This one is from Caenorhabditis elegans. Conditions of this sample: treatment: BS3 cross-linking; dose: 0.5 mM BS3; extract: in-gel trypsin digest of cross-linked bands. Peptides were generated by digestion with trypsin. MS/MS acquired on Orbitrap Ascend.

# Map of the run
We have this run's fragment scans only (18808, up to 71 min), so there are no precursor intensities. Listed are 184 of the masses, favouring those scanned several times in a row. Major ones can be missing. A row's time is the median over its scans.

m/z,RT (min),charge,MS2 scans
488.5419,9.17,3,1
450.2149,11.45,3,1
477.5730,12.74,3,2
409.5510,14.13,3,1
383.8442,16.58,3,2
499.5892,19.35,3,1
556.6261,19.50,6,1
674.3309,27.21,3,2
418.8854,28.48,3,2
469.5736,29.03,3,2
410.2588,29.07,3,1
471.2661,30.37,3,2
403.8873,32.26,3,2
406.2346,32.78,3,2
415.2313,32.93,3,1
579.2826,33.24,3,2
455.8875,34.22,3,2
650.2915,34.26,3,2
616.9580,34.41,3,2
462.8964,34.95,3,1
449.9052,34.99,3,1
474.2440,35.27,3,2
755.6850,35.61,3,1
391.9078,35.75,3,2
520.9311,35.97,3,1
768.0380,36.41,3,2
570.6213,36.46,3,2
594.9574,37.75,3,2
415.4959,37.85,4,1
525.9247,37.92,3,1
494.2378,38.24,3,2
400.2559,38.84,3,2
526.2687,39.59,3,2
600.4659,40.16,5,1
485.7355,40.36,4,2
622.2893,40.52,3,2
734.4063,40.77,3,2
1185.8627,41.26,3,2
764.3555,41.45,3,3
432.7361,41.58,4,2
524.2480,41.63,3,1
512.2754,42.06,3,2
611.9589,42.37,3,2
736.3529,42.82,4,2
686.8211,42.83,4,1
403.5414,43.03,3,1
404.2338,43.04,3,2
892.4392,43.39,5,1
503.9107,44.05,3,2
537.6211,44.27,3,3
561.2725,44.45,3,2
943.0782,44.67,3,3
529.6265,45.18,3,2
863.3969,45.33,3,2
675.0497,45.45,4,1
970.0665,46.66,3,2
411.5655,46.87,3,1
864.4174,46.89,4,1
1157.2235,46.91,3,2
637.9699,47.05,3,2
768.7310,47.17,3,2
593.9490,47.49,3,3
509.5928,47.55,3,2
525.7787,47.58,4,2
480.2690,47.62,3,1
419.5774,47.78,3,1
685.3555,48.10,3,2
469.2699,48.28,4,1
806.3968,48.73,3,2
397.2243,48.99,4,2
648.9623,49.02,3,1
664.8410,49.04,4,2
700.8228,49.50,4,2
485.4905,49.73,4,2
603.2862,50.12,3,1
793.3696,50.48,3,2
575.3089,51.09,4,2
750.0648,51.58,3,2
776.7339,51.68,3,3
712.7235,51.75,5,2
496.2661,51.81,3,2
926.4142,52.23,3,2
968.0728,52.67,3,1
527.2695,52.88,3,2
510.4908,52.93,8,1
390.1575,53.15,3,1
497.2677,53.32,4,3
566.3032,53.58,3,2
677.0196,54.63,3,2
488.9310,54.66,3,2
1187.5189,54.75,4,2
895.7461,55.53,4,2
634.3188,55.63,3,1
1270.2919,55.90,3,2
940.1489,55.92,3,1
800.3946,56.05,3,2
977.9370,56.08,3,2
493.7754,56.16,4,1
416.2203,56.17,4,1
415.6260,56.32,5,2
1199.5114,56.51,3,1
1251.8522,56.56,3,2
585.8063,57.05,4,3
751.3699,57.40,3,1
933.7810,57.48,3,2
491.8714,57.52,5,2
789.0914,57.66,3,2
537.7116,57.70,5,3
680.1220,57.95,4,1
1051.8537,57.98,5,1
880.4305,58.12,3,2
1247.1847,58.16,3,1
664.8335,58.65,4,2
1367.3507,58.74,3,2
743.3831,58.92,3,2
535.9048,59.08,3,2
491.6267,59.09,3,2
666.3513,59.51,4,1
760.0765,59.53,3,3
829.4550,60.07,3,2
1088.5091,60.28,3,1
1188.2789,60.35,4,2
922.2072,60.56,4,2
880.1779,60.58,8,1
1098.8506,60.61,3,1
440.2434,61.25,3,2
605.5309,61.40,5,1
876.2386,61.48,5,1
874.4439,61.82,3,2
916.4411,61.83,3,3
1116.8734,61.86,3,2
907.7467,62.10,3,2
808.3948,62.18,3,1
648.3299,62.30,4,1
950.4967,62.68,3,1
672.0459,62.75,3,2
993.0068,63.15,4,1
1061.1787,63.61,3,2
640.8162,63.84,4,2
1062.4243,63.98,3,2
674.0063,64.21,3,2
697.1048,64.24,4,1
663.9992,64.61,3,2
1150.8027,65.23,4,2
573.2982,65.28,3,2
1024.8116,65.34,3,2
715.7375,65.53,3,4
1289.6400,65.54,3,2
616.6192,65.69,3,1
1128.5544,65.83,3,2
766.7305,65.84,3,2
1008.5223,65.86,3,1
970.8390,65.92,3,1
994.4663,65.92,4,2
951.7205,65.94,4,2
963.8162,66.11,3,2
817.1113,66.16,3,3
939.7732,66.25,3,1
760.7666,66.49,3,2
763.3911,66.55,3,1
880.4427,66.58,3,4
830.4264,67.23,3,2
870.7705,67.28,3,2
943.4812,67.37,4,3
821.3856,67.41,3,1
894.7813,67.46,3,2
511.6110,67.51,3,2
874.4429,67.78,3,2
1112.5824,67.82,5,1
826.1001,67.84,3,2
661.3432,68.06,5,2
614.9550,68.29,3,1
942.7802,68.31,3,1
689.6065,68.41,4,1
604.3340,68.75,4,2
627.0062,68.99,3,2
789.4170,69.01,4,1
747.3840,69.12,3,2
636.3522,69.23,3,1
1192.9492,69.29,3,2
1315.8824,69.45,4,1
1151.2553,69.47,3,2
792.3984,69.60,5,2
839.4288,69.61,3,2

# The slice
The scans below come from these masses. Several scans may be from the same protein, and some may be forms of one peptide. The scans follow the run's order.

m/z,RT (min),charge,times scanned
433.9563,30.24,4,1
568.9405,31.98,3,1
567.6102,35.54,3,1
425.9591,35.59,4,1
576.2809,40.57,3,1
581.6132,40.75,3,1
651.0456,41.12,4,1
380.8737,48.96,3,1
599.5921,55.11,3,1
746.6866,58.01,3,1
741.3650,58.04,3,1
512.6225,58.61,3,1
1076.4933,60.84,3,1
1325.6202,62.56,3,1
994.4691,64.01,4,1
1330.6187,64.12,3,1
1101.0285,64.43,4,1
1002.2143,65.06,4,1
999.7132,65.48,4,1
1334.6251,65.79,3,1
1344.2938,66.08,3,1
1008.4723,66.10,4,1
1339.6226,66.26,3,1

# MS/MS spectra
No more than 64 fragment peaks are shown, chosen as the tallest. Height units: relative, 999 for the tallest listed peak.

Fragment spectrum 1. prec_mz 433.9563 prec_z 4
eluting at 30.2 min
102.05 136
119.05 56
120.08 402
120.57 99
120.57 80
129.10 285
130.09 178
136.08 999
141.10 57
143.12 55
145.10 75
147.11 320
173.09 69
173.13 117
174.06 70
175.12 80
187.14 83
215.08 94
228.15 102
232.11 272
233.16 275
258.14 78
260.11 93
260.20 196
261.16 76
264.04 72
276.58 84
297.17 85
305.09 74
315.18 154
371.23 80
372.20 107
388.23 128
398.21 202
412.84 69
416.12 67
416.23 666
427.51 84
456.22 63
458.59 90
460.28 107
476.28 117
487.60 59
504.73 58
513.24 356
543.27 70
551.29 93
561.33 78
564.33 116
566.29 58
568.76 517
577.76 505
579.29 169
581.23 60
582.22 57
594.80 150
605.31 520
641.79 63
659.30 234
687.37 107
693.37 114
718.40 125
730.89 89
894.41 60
Shortlist:
#1 RASTYENW[+31.9898]ENRFK, probability 0.90
Matched peaks: 147.11: y1; 564.33: y4; 693.37: y5; 456.22: y6(2+); 513.24: y7(2+); 577.76: y8(2+); 659.30: y9(2+); 228.15: b2; 315.18: b3; 416.23: b4; 579.29: b5; 129.10: y1-18; 130.09: y1-17; 894.41: y6-17; 504.73: y7-17(2+); 568.76: y8-18(2+); 297.17: b3-18; 398.21: b4-18; 388.23: a4; 551.29: a5; 102.05: imm. E; 120.08: imm. F; 136.08: imm. Y

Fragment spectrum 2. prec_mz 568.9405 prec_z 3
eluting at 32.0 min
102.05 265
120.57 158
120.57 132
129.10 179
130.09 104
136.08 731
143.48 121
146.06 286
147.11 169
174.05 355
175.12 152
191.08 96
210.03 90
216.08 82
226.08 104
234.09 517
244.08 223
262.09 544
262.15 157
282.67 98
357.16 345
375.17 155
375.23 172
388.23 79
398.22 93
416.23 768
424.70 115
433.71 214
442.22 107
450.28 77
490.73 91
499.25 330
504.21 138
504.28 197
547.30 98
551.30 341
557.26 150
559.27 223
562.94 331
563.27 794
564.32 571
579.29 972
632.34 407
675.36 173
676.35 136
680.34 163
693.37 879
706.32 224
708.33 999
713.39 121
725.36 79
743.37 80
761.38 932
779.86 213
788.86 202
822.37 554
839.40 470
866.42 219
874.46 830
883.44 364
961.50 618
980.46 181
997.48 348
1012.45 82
Against scan 1, the neutral mass is about 28.00 Da lighter. Shared peaks include scan 1's b4, b5, y1, y4 and y5. Moved by the same mass, divided by the ion's charge: scan 1's y6(2+) to 442.22, y7(2+) to 499.25.
Shortlist:
#1 RASTYENW[+3.9949]ENRFK, probability 0.90
Matched peaks: 147.11: y1; 450.28: y3; 564.32: y4; 282.67: y4(2+); 693.37: y5; 883.44: y6; 442.22: y6(2+); 997.48: y7; 499.25: y7(2+); 416.23: b4; 579.29: b5; 708.33: b6; 822.37: b7; 1012.45: b8; 706.32: b11(2+); 779.86: b12(2+); 129.10: y1-18; 130.09: y1-17; 547.30: y4-17; 675.36: y5-18; 866.42: y6-17; 433.71: y6-17(2+); 980.46: y7-17; 490.73: y7-17(2+); 398.22: b4-18; 388.23: a4; 551.30: a5; 680.34: a6; 562.94: precursor-18(3+); 563.27: precursor-17(3+); 102.05: imm. E; 136.08: imm. Y

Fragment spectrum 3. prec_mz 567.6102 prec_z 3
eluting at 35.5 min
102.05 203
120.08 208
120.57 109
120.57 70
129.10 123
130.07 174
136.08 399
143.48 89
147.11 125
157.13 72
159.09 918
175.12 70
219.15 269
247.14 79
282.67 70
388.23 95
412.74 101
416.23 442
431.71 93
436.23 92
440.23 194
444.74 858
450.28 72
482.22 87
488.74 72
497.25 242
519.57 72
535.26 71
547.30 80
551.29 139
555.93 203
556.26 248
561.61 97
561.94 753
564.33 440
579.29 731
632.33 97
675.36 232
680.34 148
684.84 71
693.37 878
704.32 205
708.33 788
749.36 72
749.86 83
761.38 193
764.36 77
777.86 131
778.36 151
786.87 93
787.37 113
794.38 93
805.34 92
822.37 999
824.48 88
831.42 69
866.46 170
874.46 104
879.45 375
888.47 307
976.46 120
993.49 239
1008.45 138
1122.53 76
Against scan 2, the neutral mass is about 3.99 Da lighter. The peaks in common include scan 2's b5, b6, b7, y1, y3, y4, y4(2+) and y5. Shifted by that mass, divided by the ion's charge: scan 2's b8 to 1008.45, b11(2+) to 704.32, b12(2+) to 777.86, y6 to 879.45, y6(2+) to 440.23.
Shortlist:
#1 RASTYENWENRFK, probability 0.99
Matched peaks: 147.11: y1; 450.28: y3; 564.33: y4; 282.67: y4(2+); 693.37: y5; 879.45: y6; 440.23: y6(2+); 993.49: y7; 497.25: y7(2+); 1122.53: y8; 416.23: b4; 579.29: b5; 708.33: b6; 822.37: b7; 1008.45: b8; 704.32: b11(2+); 777.86: b12(2+); 129.10: y1-18; 547.30: y4-17; 675.36: y5-18; 431.71: y6-17(2+); 976.46: y7-17; 488.74: y7-17(2+); 805.34: b7-17; 388.23: a4; 551.29: a5; 680.34: a6; 794.38: a7; 561.61: precursor-18(3+); 561.94: precursor-17(3+); 102.05: imm. E; 120.08: imm. F; 136.08: imm. Y; 159.09: imm. W

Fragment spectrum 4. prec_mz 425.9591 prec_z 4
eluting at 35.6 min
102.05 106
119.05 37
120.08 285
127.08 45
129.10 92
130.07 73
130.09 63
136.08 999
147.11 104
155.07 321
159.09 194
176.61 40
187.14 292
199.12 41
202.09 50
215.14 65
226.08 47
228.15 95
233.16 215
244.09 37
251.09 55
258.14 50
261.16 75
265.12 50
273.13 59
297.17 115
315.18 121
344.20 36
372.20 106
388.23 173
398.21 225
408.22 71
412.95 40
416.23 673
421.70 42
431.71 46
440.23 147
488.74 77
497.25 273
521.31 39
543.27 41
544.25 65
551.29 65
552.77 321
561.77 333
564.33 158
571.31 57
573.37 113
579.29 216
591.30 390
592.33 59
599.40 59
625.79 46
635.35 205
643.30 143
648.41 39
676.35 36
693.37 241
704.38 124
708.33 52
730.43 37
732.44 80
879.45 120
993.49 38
The same neutral mass as scan 3, at another charge and at about the same time. Shared peaks include that scan's b6, y1, y4, y5, y6, y6(2+), y7 and y7(2+).
Shortlist:
#1 RASTYENWENRFK, probability 0.99
Matched peaks: 147.11: y1; 564.33: y4; 693.37: y5; 879.45: y6; 440.23: y6(2+); 993.49: y7; 497.25: y7(2+); 561.77: y8(2+); 643.30: y9(2+); 228.15: b2; 315.18: b3; 416.23: b4; 579.29: b5; 708.33: b6; 129.10: y1-18; 130.09: y1-17; 676.35: y5-17; 431.71: y6-17(2+); 488.74: y7-17(2+); 552.77: y8-18(2+); 297.17: b3-18; 398.21: b4-18; 388.23: a4; 551.29: a5; 421.70: precursor-17(4+); 226.08: internal EN-18; 244.09: internal EN; 265.12: internal TY; 102.05: imm. E; 120.08: imm. F; 136.08: imm. Y; 159.09: imm. W

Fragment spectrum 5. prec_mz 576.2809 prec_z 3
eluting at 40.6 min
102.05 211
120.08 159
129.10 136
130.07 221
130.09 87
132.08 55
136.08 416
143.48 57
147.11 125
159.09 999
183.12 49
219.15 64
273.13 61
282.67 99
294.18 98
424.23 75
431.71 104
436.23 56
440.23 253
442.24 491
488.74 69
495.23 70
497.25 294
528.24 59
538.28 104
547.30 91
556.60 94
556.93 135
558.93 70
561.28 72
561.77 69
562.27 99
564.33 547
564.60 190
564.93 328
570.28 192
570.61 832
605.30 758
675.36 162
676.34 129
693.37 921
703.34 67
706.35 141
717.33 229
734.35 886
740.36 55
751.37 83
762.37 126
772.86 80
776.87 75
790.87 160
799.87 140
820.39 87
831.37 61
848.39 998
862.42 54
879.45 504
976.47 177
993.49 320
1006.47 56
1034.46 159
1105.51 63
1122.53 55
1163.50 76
Against scan 3, this peptide measures about 26.01 Da heavier. The peaks in common include scan 3's y4, y4(2+), y5, y6, y6(2+), y7, y7(2+) and y8. Moved by the same mass: that scan's b4 to 442.24, b5 to 605.30, b6 to 734.35, b7 to 848.39, b8 to 1034.46.
Shortlist:
#1 [+26.0157]-RASTYENWENRFK, probability 0.85
Matched peaks: 147.11: y1; 294.18: y2; 564.33: y4; 282.67: y4(2+); 693.37: y5; 879.45: y6; 440.23: y6(2+); 993.49: y7; 497.25: y7(2+); 1122.53: y8; 561.77: y8(2+); 772.86: y12(2+); 183.12: b1; 442.24: b4; 605.30: b5; 734.35: b6; 848.39: b7; 1034.46: b8; 1163.50: b9; 717.33: b11(2+); 790.87: b12(2+); 129.10: y1-18; 130.09: y1-17; 547.30: y4-17; 675.36: y5-18; 676.34: y5-17; 862.42: y6-17; 431.71: y6-17(2+); 976.47: y7-17; 488.74: y7-17(2+); 1105.51: y8-17; 424.23: b4-18; 831.37: b7-17; 706.35: a6; 820.39: a7; 1006.47: a8; 570.28: precursor-18(3+); 570.61: precursor-17(3+); 102.05: imm. E; 120.08: imm. F; 136.08: imm. Y; 159.09: imm. W

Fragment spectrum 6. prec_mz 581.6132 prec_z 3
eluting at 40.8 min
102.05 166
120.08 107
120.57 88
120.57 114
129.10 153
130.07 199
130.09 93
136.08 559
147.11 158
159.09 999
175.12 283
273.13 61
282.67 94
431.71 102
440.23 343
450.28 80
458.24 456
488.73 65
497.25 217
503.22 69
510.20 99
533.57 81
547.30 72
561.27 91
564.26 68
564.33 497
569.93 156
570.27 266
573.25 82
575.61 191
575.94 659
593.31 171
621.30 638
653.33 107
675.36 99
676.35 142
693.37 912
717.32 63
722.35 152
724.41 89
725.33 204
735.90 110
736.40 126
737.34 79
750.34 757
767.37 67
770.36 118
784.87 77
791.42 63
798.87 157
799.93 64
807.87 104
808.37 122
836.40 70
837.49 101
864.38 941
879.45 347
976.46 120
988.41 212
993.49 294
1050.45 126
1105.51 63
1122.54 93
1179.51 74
Compared with scan 3, the neutral mass is about 42.01 Da heavier. The peaks in common include scan 3's y4, y4(2+), y5, y6, y6(2+), y7, y7(2+) and y8. Moved by the same mass: scan 3's b4 to 458.24, b5 to 621.30, b6 to 750.34, b7 to 864.38, b8 to 1050.45.
Shortlist:
#1 [+42.0106]-RASTYENWENRFK, probability 0.80
Matched peaks: 147.11: y1; 450.28: y3; 564.33: y4; 282.67: y4(2+); 693.37: y5; 879.45: y6; 440.23: y6(2+); 993.49: y7; 497.25: y7(2+); 1122.54: y8; 737.34: y11(2+); 458.24: b4; 621.30: b5; 750.34: b6; 864.38: b7; 1050.45: b8; 1179.51: b9; 725.33: b11(2+); 798.87: b12(2+); 129.10: y1-18; 130.09: y1-17; 547.30: y4-17; 675.36: y5-18; 676.35: y5-17; 431.71: y6-17(2+); 976.46: y7-17; 488.73: y7-17(2+); 1105.51: y8-17; 593.31: a5; 722.35: a6; 836.40: a7; 575.61: precursor-18(3+); 575.94: precursor-17(3+); 102.05: imm. E; 120.08: imm. F; 136.08: imm. Y; 159.09: imm. W

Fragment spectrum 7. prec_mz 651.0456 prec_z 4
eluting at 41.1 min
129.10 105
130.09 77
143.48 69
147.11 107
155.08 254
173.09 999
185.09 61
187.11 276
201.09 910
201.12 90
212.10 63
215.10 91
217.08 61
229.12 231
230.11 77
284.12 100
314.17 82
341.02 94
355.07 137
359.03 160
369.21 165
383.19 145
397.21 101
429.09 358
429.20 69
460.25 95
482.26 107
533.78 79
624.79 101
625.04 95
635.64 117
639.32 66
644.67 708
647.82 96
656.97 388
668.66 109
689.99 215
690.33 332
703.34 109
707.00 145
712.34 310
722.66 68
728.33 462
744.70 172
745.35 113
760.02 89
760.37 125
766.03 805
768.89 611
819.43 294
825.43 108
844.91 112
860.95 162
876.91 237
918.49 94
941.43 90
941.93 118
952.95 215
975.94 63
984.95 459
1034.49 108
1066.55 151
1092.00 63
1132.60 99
Shortlist: no reliable match

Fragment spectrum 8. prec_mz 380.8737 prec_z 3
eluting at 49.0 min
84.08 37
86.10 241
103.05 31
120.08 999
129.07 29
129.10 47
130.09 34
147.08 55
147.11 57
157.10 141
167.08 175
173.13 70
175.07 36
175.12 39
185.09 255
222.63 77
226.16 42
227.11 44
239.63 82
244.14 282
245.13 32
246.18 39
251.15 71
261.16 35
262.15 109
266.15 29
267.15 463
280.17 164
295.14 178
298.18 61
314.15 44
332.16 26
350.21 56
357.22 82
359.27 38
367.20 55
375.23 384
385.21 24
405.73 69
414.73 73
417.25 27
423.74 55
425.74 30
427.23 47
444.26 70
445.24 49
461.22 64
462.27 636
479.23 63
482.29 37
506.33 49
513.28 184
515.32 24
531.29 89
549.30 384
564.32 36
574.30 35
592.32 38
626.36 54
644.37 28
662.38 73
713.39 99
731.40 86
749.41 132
Shortlist:
#1 FFPSLSSLSR, probability 0.99
Matched peaks: 175.12: y1; 262.15: y2; 375.23: y3; 462.27: y4; 549.30: y5; 662.38: y6; 749.41: y7; 423.74: y8(2+); 295.14: b2; 479.23: b4; 592.32: b5; 244.14: y2-18; 245.13: y2-17; 357.22: y3-18; 444.26: y4-18; 445.24: y4-17; 222.63: y4-18(2+); 531.29: y5-18; 266.15: y5-18(2+); 644.37: y6-18; 731.40: y7-18; 414.73: y8-18(2+); 461.22: b4-18; 574.30: b5-18; 267.15: a2; 564.32: a5; 147.08: internal SS-28; 157.10: internal PS-28; 167.08: internal PS-18; 175.07: internal SS; 185.09: internal PS; 280.17: internal PSL-18; 298.18: internal PSL; 314.15: internal FPS-18; 332.16: internal FPS; 385.21: internal PSLS; 86.10: imm. L/I; 120.08: imm. F

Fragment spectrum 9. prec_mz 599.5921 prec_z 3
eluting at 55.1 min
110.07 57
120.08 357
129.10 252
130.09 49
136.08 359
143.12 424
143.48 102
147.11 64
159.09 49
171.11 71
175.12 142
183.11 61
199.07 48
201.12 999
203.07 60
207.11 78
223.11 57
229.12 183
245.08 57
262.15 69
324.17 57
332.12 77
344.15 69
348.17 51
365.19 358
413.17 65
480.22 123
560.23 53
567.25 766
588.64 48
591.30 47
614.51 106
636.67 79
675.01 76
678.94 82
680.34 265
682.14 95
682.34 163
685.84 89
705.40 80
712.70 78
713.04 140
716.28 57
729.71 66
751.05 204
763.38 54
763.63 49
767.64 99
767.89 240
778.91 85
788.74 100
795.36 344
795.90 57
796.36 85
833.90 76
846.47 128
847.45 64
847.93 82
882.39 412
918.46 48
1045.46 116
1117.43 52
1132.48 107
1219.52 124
Shortlist:
#1 DIDSFSSYSDISDW[+3.9949]R, probability 0.90
Matched peaks: 175.12: y1; 365.19: y2; 480.22: y3; 567.25: y4; 680.34: y5; 795.36: y6; 882.39: y7; 1045.46: y8; 1132.48: y9; 1219.52: y10; 229.12: b2; 344.15: b3; 1117.43: b10; 348.17: y2-17; 413.17: b4-18; 560.23: b5-18; 201.12: a2; 203.07: internal DS; 120.08: imm. F; 136.08: imm. Y; 159.09: imm. W

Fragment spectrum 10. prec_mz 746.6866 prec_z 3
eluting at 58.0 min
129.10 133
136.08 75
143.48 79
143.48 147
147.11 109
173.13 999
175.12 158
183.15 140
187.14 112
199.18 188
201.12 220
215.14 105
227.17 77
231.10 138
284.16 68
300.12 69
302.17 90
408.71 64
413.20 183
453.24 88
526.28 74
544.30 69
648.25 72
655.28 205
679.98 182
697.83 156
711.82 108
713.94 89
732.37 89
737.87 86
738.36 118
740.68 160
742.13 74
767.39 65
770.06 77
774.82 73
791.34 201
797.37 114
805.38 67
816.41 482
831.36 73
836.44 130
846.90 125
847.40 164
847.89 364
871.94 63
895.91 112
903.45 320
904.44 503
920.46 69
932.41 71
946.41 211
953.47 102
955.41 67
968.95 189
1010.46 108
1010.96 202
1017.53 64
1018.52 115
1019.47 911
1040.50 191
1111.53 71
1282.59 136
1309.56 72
Shortlist:
#1 SITEIIAEADNNIPSEQIDK + a calcium ion in place of two protons (+37.947 Da) (site open), probability 0.40
Matched peaks: 147.11: y1; 816.41: y7; 408.71: y7(2+); 791.34: y14(2+); 847.89: y15(2+); 968.95: y17(2+); 1019.47: y18(2+); 679.98: y18(3+); 201.12: b2; 302.17: b3; 544.30: b5; 1309.56: b12; 129.10: y1-18; 895.91: y16-17(2+); 1010.46: y18-18(2+); 1010.96: y18-17(2+); 284.16: b3-18; 413.20: b4-18; 526.28: b5-18; 173.13: a2; 740.68: precursor-18(3+); 187.14: internal IT-28; 199.18: internal II-28; 215.14: internal IT; 227.17: internal II; 231.10: internal TE

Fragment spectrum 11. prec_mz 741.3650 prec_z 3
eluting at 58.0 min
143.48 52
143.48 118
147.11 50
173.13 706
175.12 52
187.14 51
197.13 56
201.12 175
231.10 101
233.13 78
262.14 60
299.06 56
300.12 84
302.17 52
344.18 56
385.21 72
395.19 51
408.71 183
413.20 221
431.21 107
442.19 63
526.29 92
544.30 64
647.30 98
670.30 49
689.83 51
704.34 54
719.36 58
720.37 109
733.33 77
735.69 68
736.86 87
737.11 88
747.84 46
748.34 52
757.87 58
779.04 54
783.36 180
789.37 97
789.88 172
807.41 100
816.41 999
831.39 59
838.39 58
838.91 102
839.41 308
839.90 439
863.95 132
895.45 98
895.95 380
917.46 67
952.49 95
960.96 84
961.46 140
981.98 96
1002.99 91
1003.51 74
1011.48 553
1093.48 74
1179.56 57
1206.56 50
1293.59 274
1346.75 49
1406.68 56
Shortlist:
#1 SITEIIAEADNNIPSEQIDK + a sodium ion in place of a proton (+21.982 Da) (site open), probability 0.90
Matched peaks: 147.11: y1; 262.14: y2; 719.36: y6; 816.41: y7; 408.71: y7(2+); 747.84: y13(2+); 783.36: y14(2+); 839.90: y15(2+); 960.96: y17(2+); 1011.48: y18(2+); 201.12: b2; 302.17: b3; 431.21: b4; 544.30: b5; 1293.59: b12; 1406.68: b13; 831.39: y15-17(2+); 413.20: b4-18; 526.29: b5-18; 173.13: a2; 735.69: precursor-17(3+); 231.10: internal TE; 344.18: internal ITE; 385.21: internal IAEA; 442.19: internal PSEQ; 670.30: internal PSEQID; 748.34: y13(2+) isotope; 961.46: y17(2+) isotope

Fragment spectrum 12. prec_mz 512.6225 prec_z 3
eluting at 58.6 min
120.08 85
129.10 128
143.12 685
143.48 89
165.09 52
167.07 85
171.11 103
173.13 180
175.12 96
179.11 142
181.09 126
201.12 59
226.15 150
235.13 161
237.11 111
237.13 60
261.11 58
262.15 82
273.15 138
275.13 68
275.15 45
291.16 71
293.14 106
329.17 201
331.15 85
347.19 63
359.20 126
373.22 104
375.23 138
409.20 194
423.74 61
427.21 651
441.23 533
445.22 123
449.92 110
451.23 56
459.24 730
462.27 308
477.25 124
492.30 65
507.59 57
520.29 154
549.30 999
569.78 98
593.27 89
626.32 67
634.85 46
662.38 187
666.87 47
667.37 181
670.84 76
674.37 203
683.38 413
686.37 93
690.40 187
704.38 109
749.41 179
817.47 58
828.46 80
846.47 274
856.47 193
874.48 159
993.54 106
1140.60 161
Relative to scan 8, the neutral mass is about 395.25 Da heavier. Shared peaks include that scan's y1, y2, y3, y4, y5, y6, y7 and y8(2+). Moved by the same mass: scan 8's b2 to 690.40 (b6 here), b4 to 874.48 (b8 here).
Shortlist:
#1 GIPKFFPSLSSLSR, probability 0.99
Matched peaks: 175.12: y1; 262.15: y2; 375.23: y3; 462.27: y4; 549.30: y5; 275.15: y5(2+); 662.38: y6; 749.41: y7; 846.47: y8; 423.74: y8(2+); 993.54: y9; 1140.60: y10; 634.85: y11(2+); 683.38: y12(2+); 171.11: b2; 690.40: b6; 874.48: b8; 828.46: y8-18; 674.37: y12-18(2+); 856.47: b8-18; 143.12: a2; 173.13: internal SL-28; 201.12: internal SL; 226.15: internal PK; 373.22: internal PKF; 520.29: internal PKFF; 704.38: internal PKFFPS; 120.08: imm. F

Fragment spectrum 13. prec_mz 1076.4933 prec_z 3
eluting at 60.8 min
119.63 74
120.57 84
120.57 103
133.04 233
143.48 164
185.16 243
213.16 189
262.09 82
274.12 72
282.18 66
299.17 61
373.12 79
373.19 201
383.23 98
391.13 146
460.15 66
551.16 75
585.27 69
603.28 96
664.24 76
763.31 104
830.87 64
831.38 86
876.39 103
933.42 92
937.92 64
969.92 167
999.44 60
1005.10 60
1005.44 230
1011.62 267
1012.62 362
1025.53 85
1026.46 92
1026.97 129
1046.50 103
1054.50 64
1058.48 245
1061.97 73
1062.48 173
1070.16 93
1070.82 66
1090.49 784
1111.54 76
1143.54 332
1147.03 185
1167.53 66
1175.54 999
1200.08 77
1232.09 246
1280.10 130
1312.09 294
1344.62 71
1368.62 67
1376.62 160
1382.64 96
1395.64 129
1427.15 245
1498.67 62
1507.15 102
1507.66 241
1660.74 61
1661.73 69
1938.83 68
Shortlist: unknown
Seems to contain ions of: VLC[+57.0215]TEC[+57.0215]IGIGAIYDYDQAENTLREM[+15.9949]M[+15.9949]K (3+, m/z 1075.83): 213.16: b2; 373.19: b3; 603.28: b5; 763.31: b6; 876.39: b7; 933.42: b8; 1046.50: b9; 1054.50: y8; 1382.64: y11; 1660.74: y13; 1938.83: y15

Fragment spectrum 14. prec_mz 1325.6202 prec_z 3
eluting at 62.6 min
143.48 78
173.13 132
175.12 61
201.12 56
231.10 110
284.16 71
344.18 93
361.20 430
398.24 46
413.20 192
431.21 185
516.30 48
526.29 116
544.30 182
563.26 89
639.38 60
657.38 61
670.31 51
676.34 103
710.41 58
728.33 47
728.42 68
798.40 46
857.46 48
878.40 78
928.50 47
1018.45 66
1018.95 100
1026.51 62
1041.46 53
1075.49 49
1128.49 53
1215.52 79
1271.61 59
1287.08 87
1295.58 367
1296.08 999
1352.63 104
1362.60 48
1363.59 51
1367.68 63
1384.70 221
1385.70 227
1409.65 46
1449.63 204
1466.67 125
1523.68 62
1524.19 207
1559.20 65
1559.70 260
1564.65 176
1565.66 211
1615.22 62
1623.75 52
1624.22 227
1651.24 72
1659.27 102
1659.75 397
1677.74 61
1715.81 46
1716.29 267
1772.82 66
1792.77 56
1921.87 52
Relative to scan 11, the neutral mass is about 1752.77 Da heavier. Recurring here: scan 11's b2, b4 and b5. Moved by the same mass, divided by the ion's charge: scan 11's y13(2+) to 1624.22 (y28(2+) here), y14(2+) to 1659.75 (y29(2+) here), y15(2+) to 1716.29 (y30(2+) here).
Shortlist:
#1 SITEIIAEADNNIPSEQ[+0.9840]IDKDIDSFSSYSDISDWR, probability 0.80
Matched peaks: 175.12: y1; 361.20: y2; 563.26: y4; 676.34: y5; 878.40: y7; 1041.46: y8; 1128.49: y9; 1215.52: y10; 1362.60: y11; 1449.63: y12; 1564.65: y13; 1677.74: y14; 1792.77: y15; 1018.45: y17(2+); 1296.08: y22(2+); 1352.63: y23(2+); 1409.65: y24(2+); 1466.67: y25(2+); 1524.19: y26(2+); 1559.70: y27(2+); 1624.22: y28(2+); 1659.75: y29(2+); 1716.29: y30(2+); 1772.82: y31(2+); 201.12: b2; 431.21: b4; 544.30: b5; 657.38: b6; 728.42: b7; 857.46: b8; 928.50: b9; 1271.61: b12; 1384.70: b13; 1287.08: y22-18(2+); 1615.22: y28-18(2+); 1651.24: y29-17(2+); 284.16: b3-18; 413.20: b4-18; 526.29: b5-18; 639.38: b6-18; 710.41: b7-18; 1367.68: b13-17; 173.13: a2; 516.30: a5; 231.10: internal TE; 344.18: internal ITE; 1018.95: y17(2+) isotope; 1363.59: y11 isotope; 1385.70: b13 isotope; 1565.66: y13 isotope

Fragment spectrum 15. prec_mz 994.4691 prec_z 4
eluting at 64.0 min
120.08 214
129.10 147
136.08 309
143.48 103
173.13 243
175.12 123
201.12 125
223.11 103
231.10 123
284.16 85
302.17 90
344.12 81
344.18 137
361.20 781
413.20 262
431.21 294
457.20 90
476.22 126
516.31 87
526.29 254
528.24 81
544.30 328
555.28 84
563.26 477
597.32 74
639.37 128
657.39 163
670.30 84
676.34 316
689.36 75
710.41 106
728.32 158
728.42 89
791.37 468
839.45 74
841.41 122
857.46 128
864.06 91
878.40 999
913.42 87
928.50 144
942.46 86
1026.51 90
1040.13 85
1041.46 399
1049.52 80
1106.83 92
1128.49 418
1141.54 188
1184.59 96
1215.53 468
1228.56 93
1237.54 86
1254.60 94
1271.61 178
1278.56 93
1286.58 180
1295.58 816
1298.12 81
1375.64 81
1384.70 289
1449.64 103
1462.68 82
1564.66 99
Shortlist:
#1 SITEIIAEADNNIPSEQIDKDIDSFSSYSDISDWR via the M+1 peak, probability 0.90
Matched peaks: 175.12: y1; 361.20: y2; 476.22: y3; 563.26: y4; 676.34: y5; 791.37: y6; 878.40: y7; 1041.46: y8; 1128.49: y9; 1215.53: y10; 1449.64: y12; 1564.66: y13; 1295.58: y22(2+); 864.06: y22(3+); 201.12: b2; 302.17: b3; 431.21: b4; 544.30: b5; 657.39: b6; 728.42: b7; 857.46: b8; 928.50: b9; 1271.61: b12; 1384.70: b13; 1286.58: y22-18(2+); 284.16: b3-18; 413.20: b4-18; 526.29: b5-18; 639.37: b6-18; 710.41: b7-18; 839.45: b8-18; 1298.12: b24-17(2+); 173.13: a2; 516.31: a5; 231.10: internal TE; 344.12: internal DNN; 344.18: internal ITE; 457.20: internal DNNI; 555.28: internal PSEQI; 670.30: internal PSEQID; 120.08: imm. F; 136.08: imm. Y

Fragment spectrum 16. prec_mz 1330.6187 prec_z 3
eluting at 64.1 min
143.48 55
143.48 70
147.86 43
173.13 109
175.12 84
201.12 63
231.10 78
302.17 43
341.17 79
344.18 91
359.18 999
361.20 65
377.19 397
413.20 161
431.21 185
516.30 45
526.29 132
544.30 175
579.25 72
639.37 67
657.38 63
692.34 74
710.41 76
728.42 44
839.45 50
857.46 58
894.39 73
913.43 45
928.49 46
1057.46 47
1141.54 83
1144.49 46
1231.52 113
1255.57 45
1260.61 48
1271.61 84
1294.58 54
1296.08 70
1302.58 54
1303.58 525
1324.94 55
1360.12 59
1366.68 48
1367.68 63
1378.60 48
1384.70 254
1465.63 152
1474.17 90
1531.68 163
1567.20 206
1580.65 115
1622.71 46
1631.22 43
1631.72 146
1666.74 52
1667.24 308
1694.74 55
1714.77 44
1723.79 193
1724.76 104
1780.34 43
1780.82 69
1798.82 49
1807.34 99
Compared with scan 11, this peptide measures about 1767.76 Da heavier. Recurring here: that scan's b2, b3, b4 and b5. Moved by the same mass, divided by the ion's charge: that scan's y13(2+) to 1631.72 (y28(2+) here), y14(2+) to 1667.24 (y29(2+) here), y15(2+) to 1723.79 (y30(2+) here).
Shortlist:
#1 SITEIIAEADNNIPSEQIDKDIDSFSSYSDISDW[+15.9949]R, probability 0.90
Matched peaks: 175.12: y1; 377.19: y2; 579.25: y4; 692.34: y5; 894.39: y7; 1057.46: y8; 1144.49: y9; 1231.52: y10; 1378.60: y11; 1465.63: y12; 1580.65: y13; 1303.58: y22(2+); 1360.12: y23(2+); 1474.17: y25(2+); 1531.68: y26(2+); 1567.20: y27(2+); 1631.72: y28(2+); 1667.24: y29(2+); 1723.79: y30(2+); 1780.34: y31(2+); 201.12: b2; 302.17: b3; 431.21: b4; 544.30: b5; 657.38: b6; 728.42: b7; 857.46: b8; 928.49: b9; 1271.61: b12; 1384.70: b13; 1807.34: b33(2+); 359.18: y2-18; 1294.58: y22-18(2+); 1622.71: y28-18(2+); 1714.77: y30-18(2+); 413.20: b4-18; 526.29: b5-18; 639.37: b6-18; 710.41: b7-18; 839.45: b8-18; 1366.68: b13-18; 1367.68: b13-17; 1798.82: b33-17(2+); 173.13: a2; 516.30: a5; 1324.94: precursor-17(3+); 231.10: internal TE; 344.18: internal ITE

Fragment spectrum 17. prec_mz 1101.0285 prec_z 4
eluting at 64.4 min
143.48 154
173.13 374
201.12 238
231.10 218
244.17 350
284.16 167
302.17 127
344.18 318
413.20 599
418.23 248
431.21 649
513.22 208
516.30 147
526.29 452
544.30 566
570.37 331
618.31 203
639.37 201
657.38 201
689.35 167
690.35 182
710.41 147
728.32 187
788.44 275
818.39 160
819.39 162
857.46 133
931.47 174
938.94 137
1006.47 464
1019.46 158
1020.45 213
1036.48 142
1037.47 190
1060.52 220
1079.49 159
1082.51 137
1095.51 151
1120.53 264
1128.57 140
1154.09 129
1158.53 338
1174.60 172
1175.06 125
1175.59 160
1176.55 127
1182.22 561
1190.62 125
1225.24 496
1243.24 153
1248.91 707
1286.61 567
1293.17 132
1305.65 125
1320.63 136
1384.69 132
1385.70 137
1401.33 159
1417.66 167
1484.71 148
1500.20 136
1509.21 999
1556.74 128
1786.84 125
Shortlist:
#1 SITEIIAEADNNIPSEQIDKDIDSFSSYSDISDW[+31.9898]RGIPK, probability 0.40
Matched peaks: 244.17: y2; 570.37: y5; 788.44: y6; 1305.65: y11; 938.94: y16(2+); 1509.21: y26(2+); 1006.47: y26(3+); 1158.53: y30(3+); 1182.22: y31(3+); 1225.24: y32(3+); 1248.91: y33(3+); 1286.61: y34(3+); 201.12: b2; 302.17: b3; 431.21: b4; 544.30: b5; 657.38: b6; 857.46: b8; 1384.69: b13; 1500.20: y26-18(2+); 1556.74: y27-18(2+); 284.16: b3-18; 413.20: b4-18; 526.29: b5-18; 639.37: b6-18; 710.41: b7-18; 173.13: a2; 516.30: a5; 231.10: internal TE; 344.18: internal ITE; 1385.70: b13 isotope

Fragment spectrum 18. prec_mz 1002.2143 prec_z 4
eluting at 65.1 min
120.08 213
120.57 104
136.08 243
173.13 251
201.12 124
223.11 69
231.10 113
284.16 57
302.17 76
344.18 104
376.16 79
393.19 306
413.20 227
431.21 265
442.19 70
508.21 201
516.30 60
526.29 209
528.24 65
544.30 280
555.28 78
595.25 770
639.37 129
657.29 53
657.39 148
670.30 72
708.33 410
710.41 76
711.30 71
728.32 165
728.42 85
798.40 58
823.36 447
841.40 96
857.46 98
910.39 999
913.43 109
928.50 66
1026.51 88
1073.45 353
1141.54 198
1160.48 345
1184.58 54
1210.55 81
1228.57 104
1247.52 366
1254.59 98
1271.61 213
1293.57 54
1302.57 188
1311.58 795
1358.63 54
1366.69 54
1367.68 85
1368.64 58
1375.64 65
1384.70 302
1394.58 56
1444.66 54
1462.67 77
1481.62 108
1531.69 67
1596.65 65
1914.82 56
Against scan 16, this peptide measures about 15.99 Da heavier. The peaks in common include that scan's b4, b5, b6, b7, b8, b9, b12 and b13. Shifted by that mass: scan 16's y2 to 393.19, y4 to 595.25, y5 to 708.33, y7 to 910.39, y8 to 1073.45.
Shortlist:
#1 SITEIIAEADNNIPSEQIDKDIDSFSSYSDISDW[+31.9898]R, probability 0.90
Matched peaks: 393.19: y2; 508.21: y3; 595.25: y4; 708.33: y5; 823.36: y6; 910.39: y7; 1073.45: y8; 1160.48: y9; 1247.52: y10; 1394.58: y11; 1481.62: y12; 1596.65: y13; 1311.58: y22(2+); 201.12: b2; 302.17: b3; 431.21: b4; 544.30: b5; 657.39: b6; 728.42: b7; 857.46: b8; 928.50: b9; 1271.61: b12; 1384.70: b13; 376.16: y2-17; 1302.57: y22-18(2+); 284.16: b3-18; 413.20: b4-18; 526.29: b5-18; 639.37: b6-18; 710.41: b7-18; 1254.59: b12-17; 1366.69: b13-18; 1367.68: b13-17; 173.13: a2; 516.30: a5; 231.10: internal TE; 344.18: internal ITE; 442.19: internal PSEQ; 555.28: internal PSEQI; 670.30: internal PSEQID; 120.08: imm. F; 136.08: imm. Y

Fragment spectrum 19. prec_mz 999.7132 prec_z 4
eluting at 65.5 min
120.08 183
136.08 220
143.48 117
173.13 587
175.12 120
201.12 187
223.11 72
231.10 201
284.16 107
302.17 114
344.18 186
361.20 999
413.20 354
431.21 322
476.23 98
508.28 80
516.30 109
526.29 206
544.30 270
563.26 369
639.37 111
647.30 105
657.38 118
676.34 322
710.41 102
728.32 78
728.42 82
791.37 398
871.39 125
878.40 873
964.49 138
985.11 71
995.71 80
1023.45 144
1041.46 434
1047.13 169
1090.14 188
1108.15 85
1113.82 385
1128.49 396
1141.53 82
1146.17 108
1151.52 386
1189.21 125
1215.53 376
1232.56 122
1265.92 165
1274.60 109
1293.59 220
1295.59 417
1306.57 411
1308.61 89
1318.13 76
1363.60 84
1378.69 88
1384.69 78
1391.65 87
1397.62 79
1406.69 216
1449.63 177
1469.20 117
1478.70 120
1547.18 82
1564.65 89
Compared with scan 11, this peptide measures about 1773.75 Da heavier. Recurring here: that scan's b2, b3, b4, b5, b12 and b13. Shifted by that mass, divided by the ion's charge: that scan's y7(2+) to 1295.59 (y22(2+) here).
Shortlist:
#1 SITEIIAEADNNIPSEQIDKDIDSFSSYSDISDWR and a sodium ion in place of a proton (+21.982 Da), position not fixed by the fragments, probability 0.90
Matched peaks: 175.12: y1; 361.20: y2; 476.23: y3; 563.26: y4; 676.34: y5; 791.37: y6; 878.40: y7; 1041.46: y8; 1128.49: y9; 1215.53: y10; 1449.63: y12; 1564.65: y13; 1295.59: y22(2+); 1023.45: y26(3+); 1047.13: y27(3+); 1090.14: y28(3+); 1113.82: y29(3+); 1151.52: y30(3+); 1189.21: y31(3+); 1265.92: y33(3+); 201.12: b2; 302.17: b3; 431.21: b4; 544.30: b5; 657.38: b6; 728.42: b7; 1293.59: b12; 1406.69: b13; 284.16: b3-18; 413.20: b4-18; 526.29: b5-18; 639.37: b6-18; 710.41: b7-18; 1308.61: b24-18(2+); 1469.20: b27-18(2+); 173.13: a2; 516.30: a5; 1378.69: a13; 231.10: internal TE; 344.18: internal ITE; 120.08: imm. F; 136.08: imm. Y

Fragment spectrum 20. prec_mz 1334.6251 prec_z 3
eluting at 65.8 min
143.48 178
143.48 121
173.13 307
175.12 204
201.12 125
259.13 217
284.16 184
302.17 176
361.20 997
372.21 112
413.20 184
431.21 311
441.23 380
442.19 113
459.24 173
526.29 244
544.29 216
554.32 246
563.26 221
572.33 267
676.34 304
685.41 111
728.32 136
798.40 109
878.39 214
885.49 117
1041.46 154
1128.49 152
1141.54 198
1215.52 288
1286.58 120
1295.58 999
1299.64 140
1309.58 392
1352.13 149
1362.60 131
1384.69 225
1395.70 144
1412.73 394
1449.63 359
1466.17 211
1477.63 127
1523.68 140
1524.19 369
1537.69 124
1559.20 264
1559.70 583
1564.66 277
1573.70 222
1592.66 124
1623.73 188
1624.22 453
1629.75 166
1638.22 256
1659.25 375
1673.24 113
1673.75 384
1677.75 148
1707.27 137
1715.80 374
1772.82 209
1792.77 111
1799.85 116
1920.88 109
Shortlist: unidentified

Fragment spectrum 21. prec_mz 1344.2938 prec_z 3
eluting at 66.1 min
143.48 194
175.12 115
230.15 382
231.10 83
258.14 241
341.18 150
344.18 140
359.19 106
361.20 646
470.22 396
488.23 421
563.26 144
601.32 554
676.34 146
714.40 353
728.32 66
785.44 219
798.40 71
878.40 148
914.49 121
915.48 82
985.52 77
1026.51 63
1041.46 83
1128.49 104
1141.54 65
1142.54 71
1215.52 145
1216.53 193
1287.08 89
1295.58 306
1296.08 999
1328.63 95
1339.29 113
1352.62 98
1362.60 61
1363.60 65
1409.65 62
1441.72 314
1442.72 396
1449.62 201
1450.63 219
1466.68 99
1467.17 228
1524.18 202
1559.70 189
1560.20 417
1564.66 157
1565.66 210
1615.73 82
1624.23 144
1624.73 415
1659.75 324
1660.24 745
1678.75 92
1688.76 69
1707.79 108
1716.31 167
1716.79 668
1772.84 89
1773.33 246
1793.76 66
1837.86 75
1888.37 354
Against scan 19, this peptide measures about 35.04 Da heavier. Recurring here: that scan's y5, y7, y8, y9, y10, y12, y13 and y22(2+). Moved by the same mass: that scan's b12 to 1328.63, b13 to 1441.72.
Shortlist:
#1 [+57.0215]-SITEIIAEADNNIPSEQIDKDIDSFSSYSDISDWR, probability 0.75
Matched peaks: 175.12: y1; 361.20: y2; 563.26: y4; 676.34: y5; 878.40: y7; 1041.46: y8; 1128.49: y9; 1215.52: y10; 1362.60: y11; 1449.62: y12; 1564.66: y13; 1295.58: y22(2+); 258.14: b2; 359.19: b3; 488.23: b4; 601.32: b5; 714.40: b6; 785.44: b7; 985.52: b9; 1328.63: b12; 1441.72: b13; 341.18: b3-18; 470.22: b4-18; 230.15: a2; 231.10: internal TE; 344.18: internal ITE; 1216.53: y10 isotope; 1363.60: y11 isotope; 1442.72: b13 isotope; 1450.63: y12 isotope; 1565.66: y13 isotope

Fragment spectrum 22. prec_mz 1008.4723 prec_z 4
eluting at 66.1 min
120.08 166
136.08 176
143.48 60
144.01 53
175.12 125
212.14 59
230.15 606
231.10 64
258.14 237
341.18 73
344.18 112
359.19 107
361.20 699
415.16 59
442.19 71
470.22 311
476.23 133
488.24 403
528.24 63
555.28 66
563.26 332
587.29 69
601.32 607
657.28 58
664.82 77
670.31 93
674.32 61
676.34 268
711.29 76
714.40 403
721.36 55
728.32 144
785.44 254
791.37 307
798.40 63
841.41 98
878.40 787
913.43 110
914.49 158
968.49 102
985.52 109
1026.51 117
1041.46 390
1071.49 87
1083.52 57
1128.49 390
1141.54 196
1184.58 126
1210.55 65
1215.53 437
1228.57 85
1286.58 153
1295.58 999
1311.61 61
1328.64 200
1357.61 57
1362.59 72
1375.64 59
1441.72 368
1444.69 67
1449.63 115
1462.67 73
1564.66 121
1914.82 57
Against scan 19, this peptide measures about 35.04 Da heavier. The peaks in common include that scan's y6, y7, y8, y9, y10, y12, y13 and y22(2+). Shifted by that mass: that scan's b12 to 1328.64, b13 to 1441.72.
Shortlist:
#1 [+57.0215]-SITEIIAEADNNIPSEQIDKDIDSFSSYSDISDWR, probability 0.70
Matched peaks: 175.12: y1; 361.20: y2; 476.23: y3; 563.26: y4; 676.34: y5; 791.37: y6; 878.40: y7; 1041.46: y8; 1128.49: y9; 1215.53: y10; 1362.59: y11; 1449.63: y12; 1564.66: y13; 1295.58: y22(2+); 258.14: b2; 359.19: b3; 488.24: b4; 601.32: b5; 714.40: b6; 785.44: b7; 985.52: b9; 1328.64: b12; 1441.72: b13; 1286.58: y22-18(2+); 341.18: b3-18; 470.22: b4-18; 1311.61: b12-17; 230.15: a2; 231.10: internal TE; 344.18: internal ITE; 415.16: internal ADNN; 442.19: internal PSEQ; 555.28: internal PSEQI; 670.31: internal PSEQID; 120.08: imm. F; 136.08: imm. Y

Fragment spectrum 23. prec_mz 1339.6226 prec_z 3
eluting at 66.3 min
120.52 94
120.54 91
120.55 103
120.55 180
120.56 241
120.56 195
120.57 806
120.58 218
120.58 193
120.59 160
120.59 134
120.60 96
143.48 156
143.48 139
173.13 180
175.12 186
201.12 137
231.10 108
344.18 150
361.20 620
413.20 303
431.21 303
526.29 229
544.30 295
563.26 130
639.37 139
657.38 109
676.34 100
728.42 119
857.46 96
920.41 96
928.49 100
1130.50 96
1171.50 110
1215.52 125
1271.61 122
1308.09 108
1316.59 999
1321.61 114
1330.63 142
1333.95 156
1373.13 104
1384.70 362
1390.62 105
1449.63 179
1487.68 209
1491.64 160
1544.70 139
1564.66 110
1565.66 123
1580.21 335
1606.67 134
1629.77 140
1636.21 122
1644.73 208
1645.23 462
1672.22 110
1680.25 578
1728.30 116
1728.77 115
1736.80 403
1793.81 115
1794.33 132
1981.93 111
Shortlist: no peptide assigned

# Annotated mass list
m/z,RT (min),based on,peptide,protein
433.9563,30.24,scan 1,RASTYENW[+31.9898]ENRFK,dpy-28
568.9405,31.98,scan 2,RASTYENW[+3.9949]ENRFK,dpy-28
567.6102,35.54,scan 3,RASTYENWENRFK,dpy-28
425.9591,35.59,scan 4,RASTYENWENRFK,dpy-28
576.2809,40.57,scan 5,[+26.0157]-RASTYENWENRFK,dpy-28
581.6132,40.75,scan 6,[+42.0106]-RASTYENWENRFK (uncertain),"dpy-28, if the peptide is right"
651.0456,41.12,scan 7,unassigned,-
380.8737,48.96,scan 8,FFPSLSSLSR,dpy-28
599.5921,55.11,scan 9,DIDSFSSYSDISDW[+3.9949]R,dpy-28
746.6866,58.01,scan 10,SITEIIAEADNNIPSEQIDK + a calcium ion in place of two protons (+37.947 Da) (site open) (only a guess),"dpy-28, if the peptide is right"
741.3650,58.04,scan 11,SITEIIAEADNNIPSEQIDK with a sodium ion in place of a proton (+21.982 Da) (unlocalised),dpy-28
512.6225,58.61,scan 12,GIPKFFPSLSSLSR,dpy-28
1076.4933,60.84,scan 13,unassigned,-
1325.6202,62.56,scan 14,SITEIIAEADNNIPSEQ[+0.9840]IDKDIDSFSSYSDISDWR (uncertain),"dpy-28, if the peptide is right"
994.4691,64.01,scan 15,SITEIIAEADNNIPSEQIDKDIDSFSSYSDISDWR via the M+1 peak,dpy-28
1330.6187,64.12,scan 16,SITEIIAEADNNIPSEQIDKDIDSFSSYSDISDW[+15.9949]R,dpy-28
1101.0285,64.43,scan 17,SITEIIAEADNNIPSEQIDKDIDSFSSYSDISDW[+31.9898]RGIPK (only a guess),"dpy-28, if the peptide is right"
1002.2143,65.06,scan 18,SITEIIAEADNNIPSEQIDKDIDSFSSYSDISDW[+31.9898]R,dpy-28
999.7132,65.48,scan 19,"SITEIIAEADNNIPSEQIDKDIDSFSSYSDISDWR plus a sodium ion in place of a proton (+21.982 Da), site not determined",dpy-28
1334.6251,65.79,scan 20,unassigned,-
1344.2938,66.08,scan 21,[+57.0215]-SITEIIAEADNNIPSEQIDKDIDSFSSYSDISDWR (uncertain),"dpy-28, if the peptide is right"
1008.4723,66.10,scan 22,[+57.0215]-SITEIIAEADNNIPSEQIDKDIDSFSSYSDISDWR (uncertain),"dpy-28, if the peptide is right"
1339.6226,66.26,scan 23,unassigned,-

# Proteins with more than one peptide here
- Scans 1, 2, 3, 4, 5, 8, 9, 11, 12, 15, 16, 18 and 19: 6 peptides of Condensin complex subunit 1 (dpy-28, Q9U2M1). These scans cover residues 47-108 of its 1499 residues. Scans 6, 10, 14, 17, 21 and 22 may belong here too.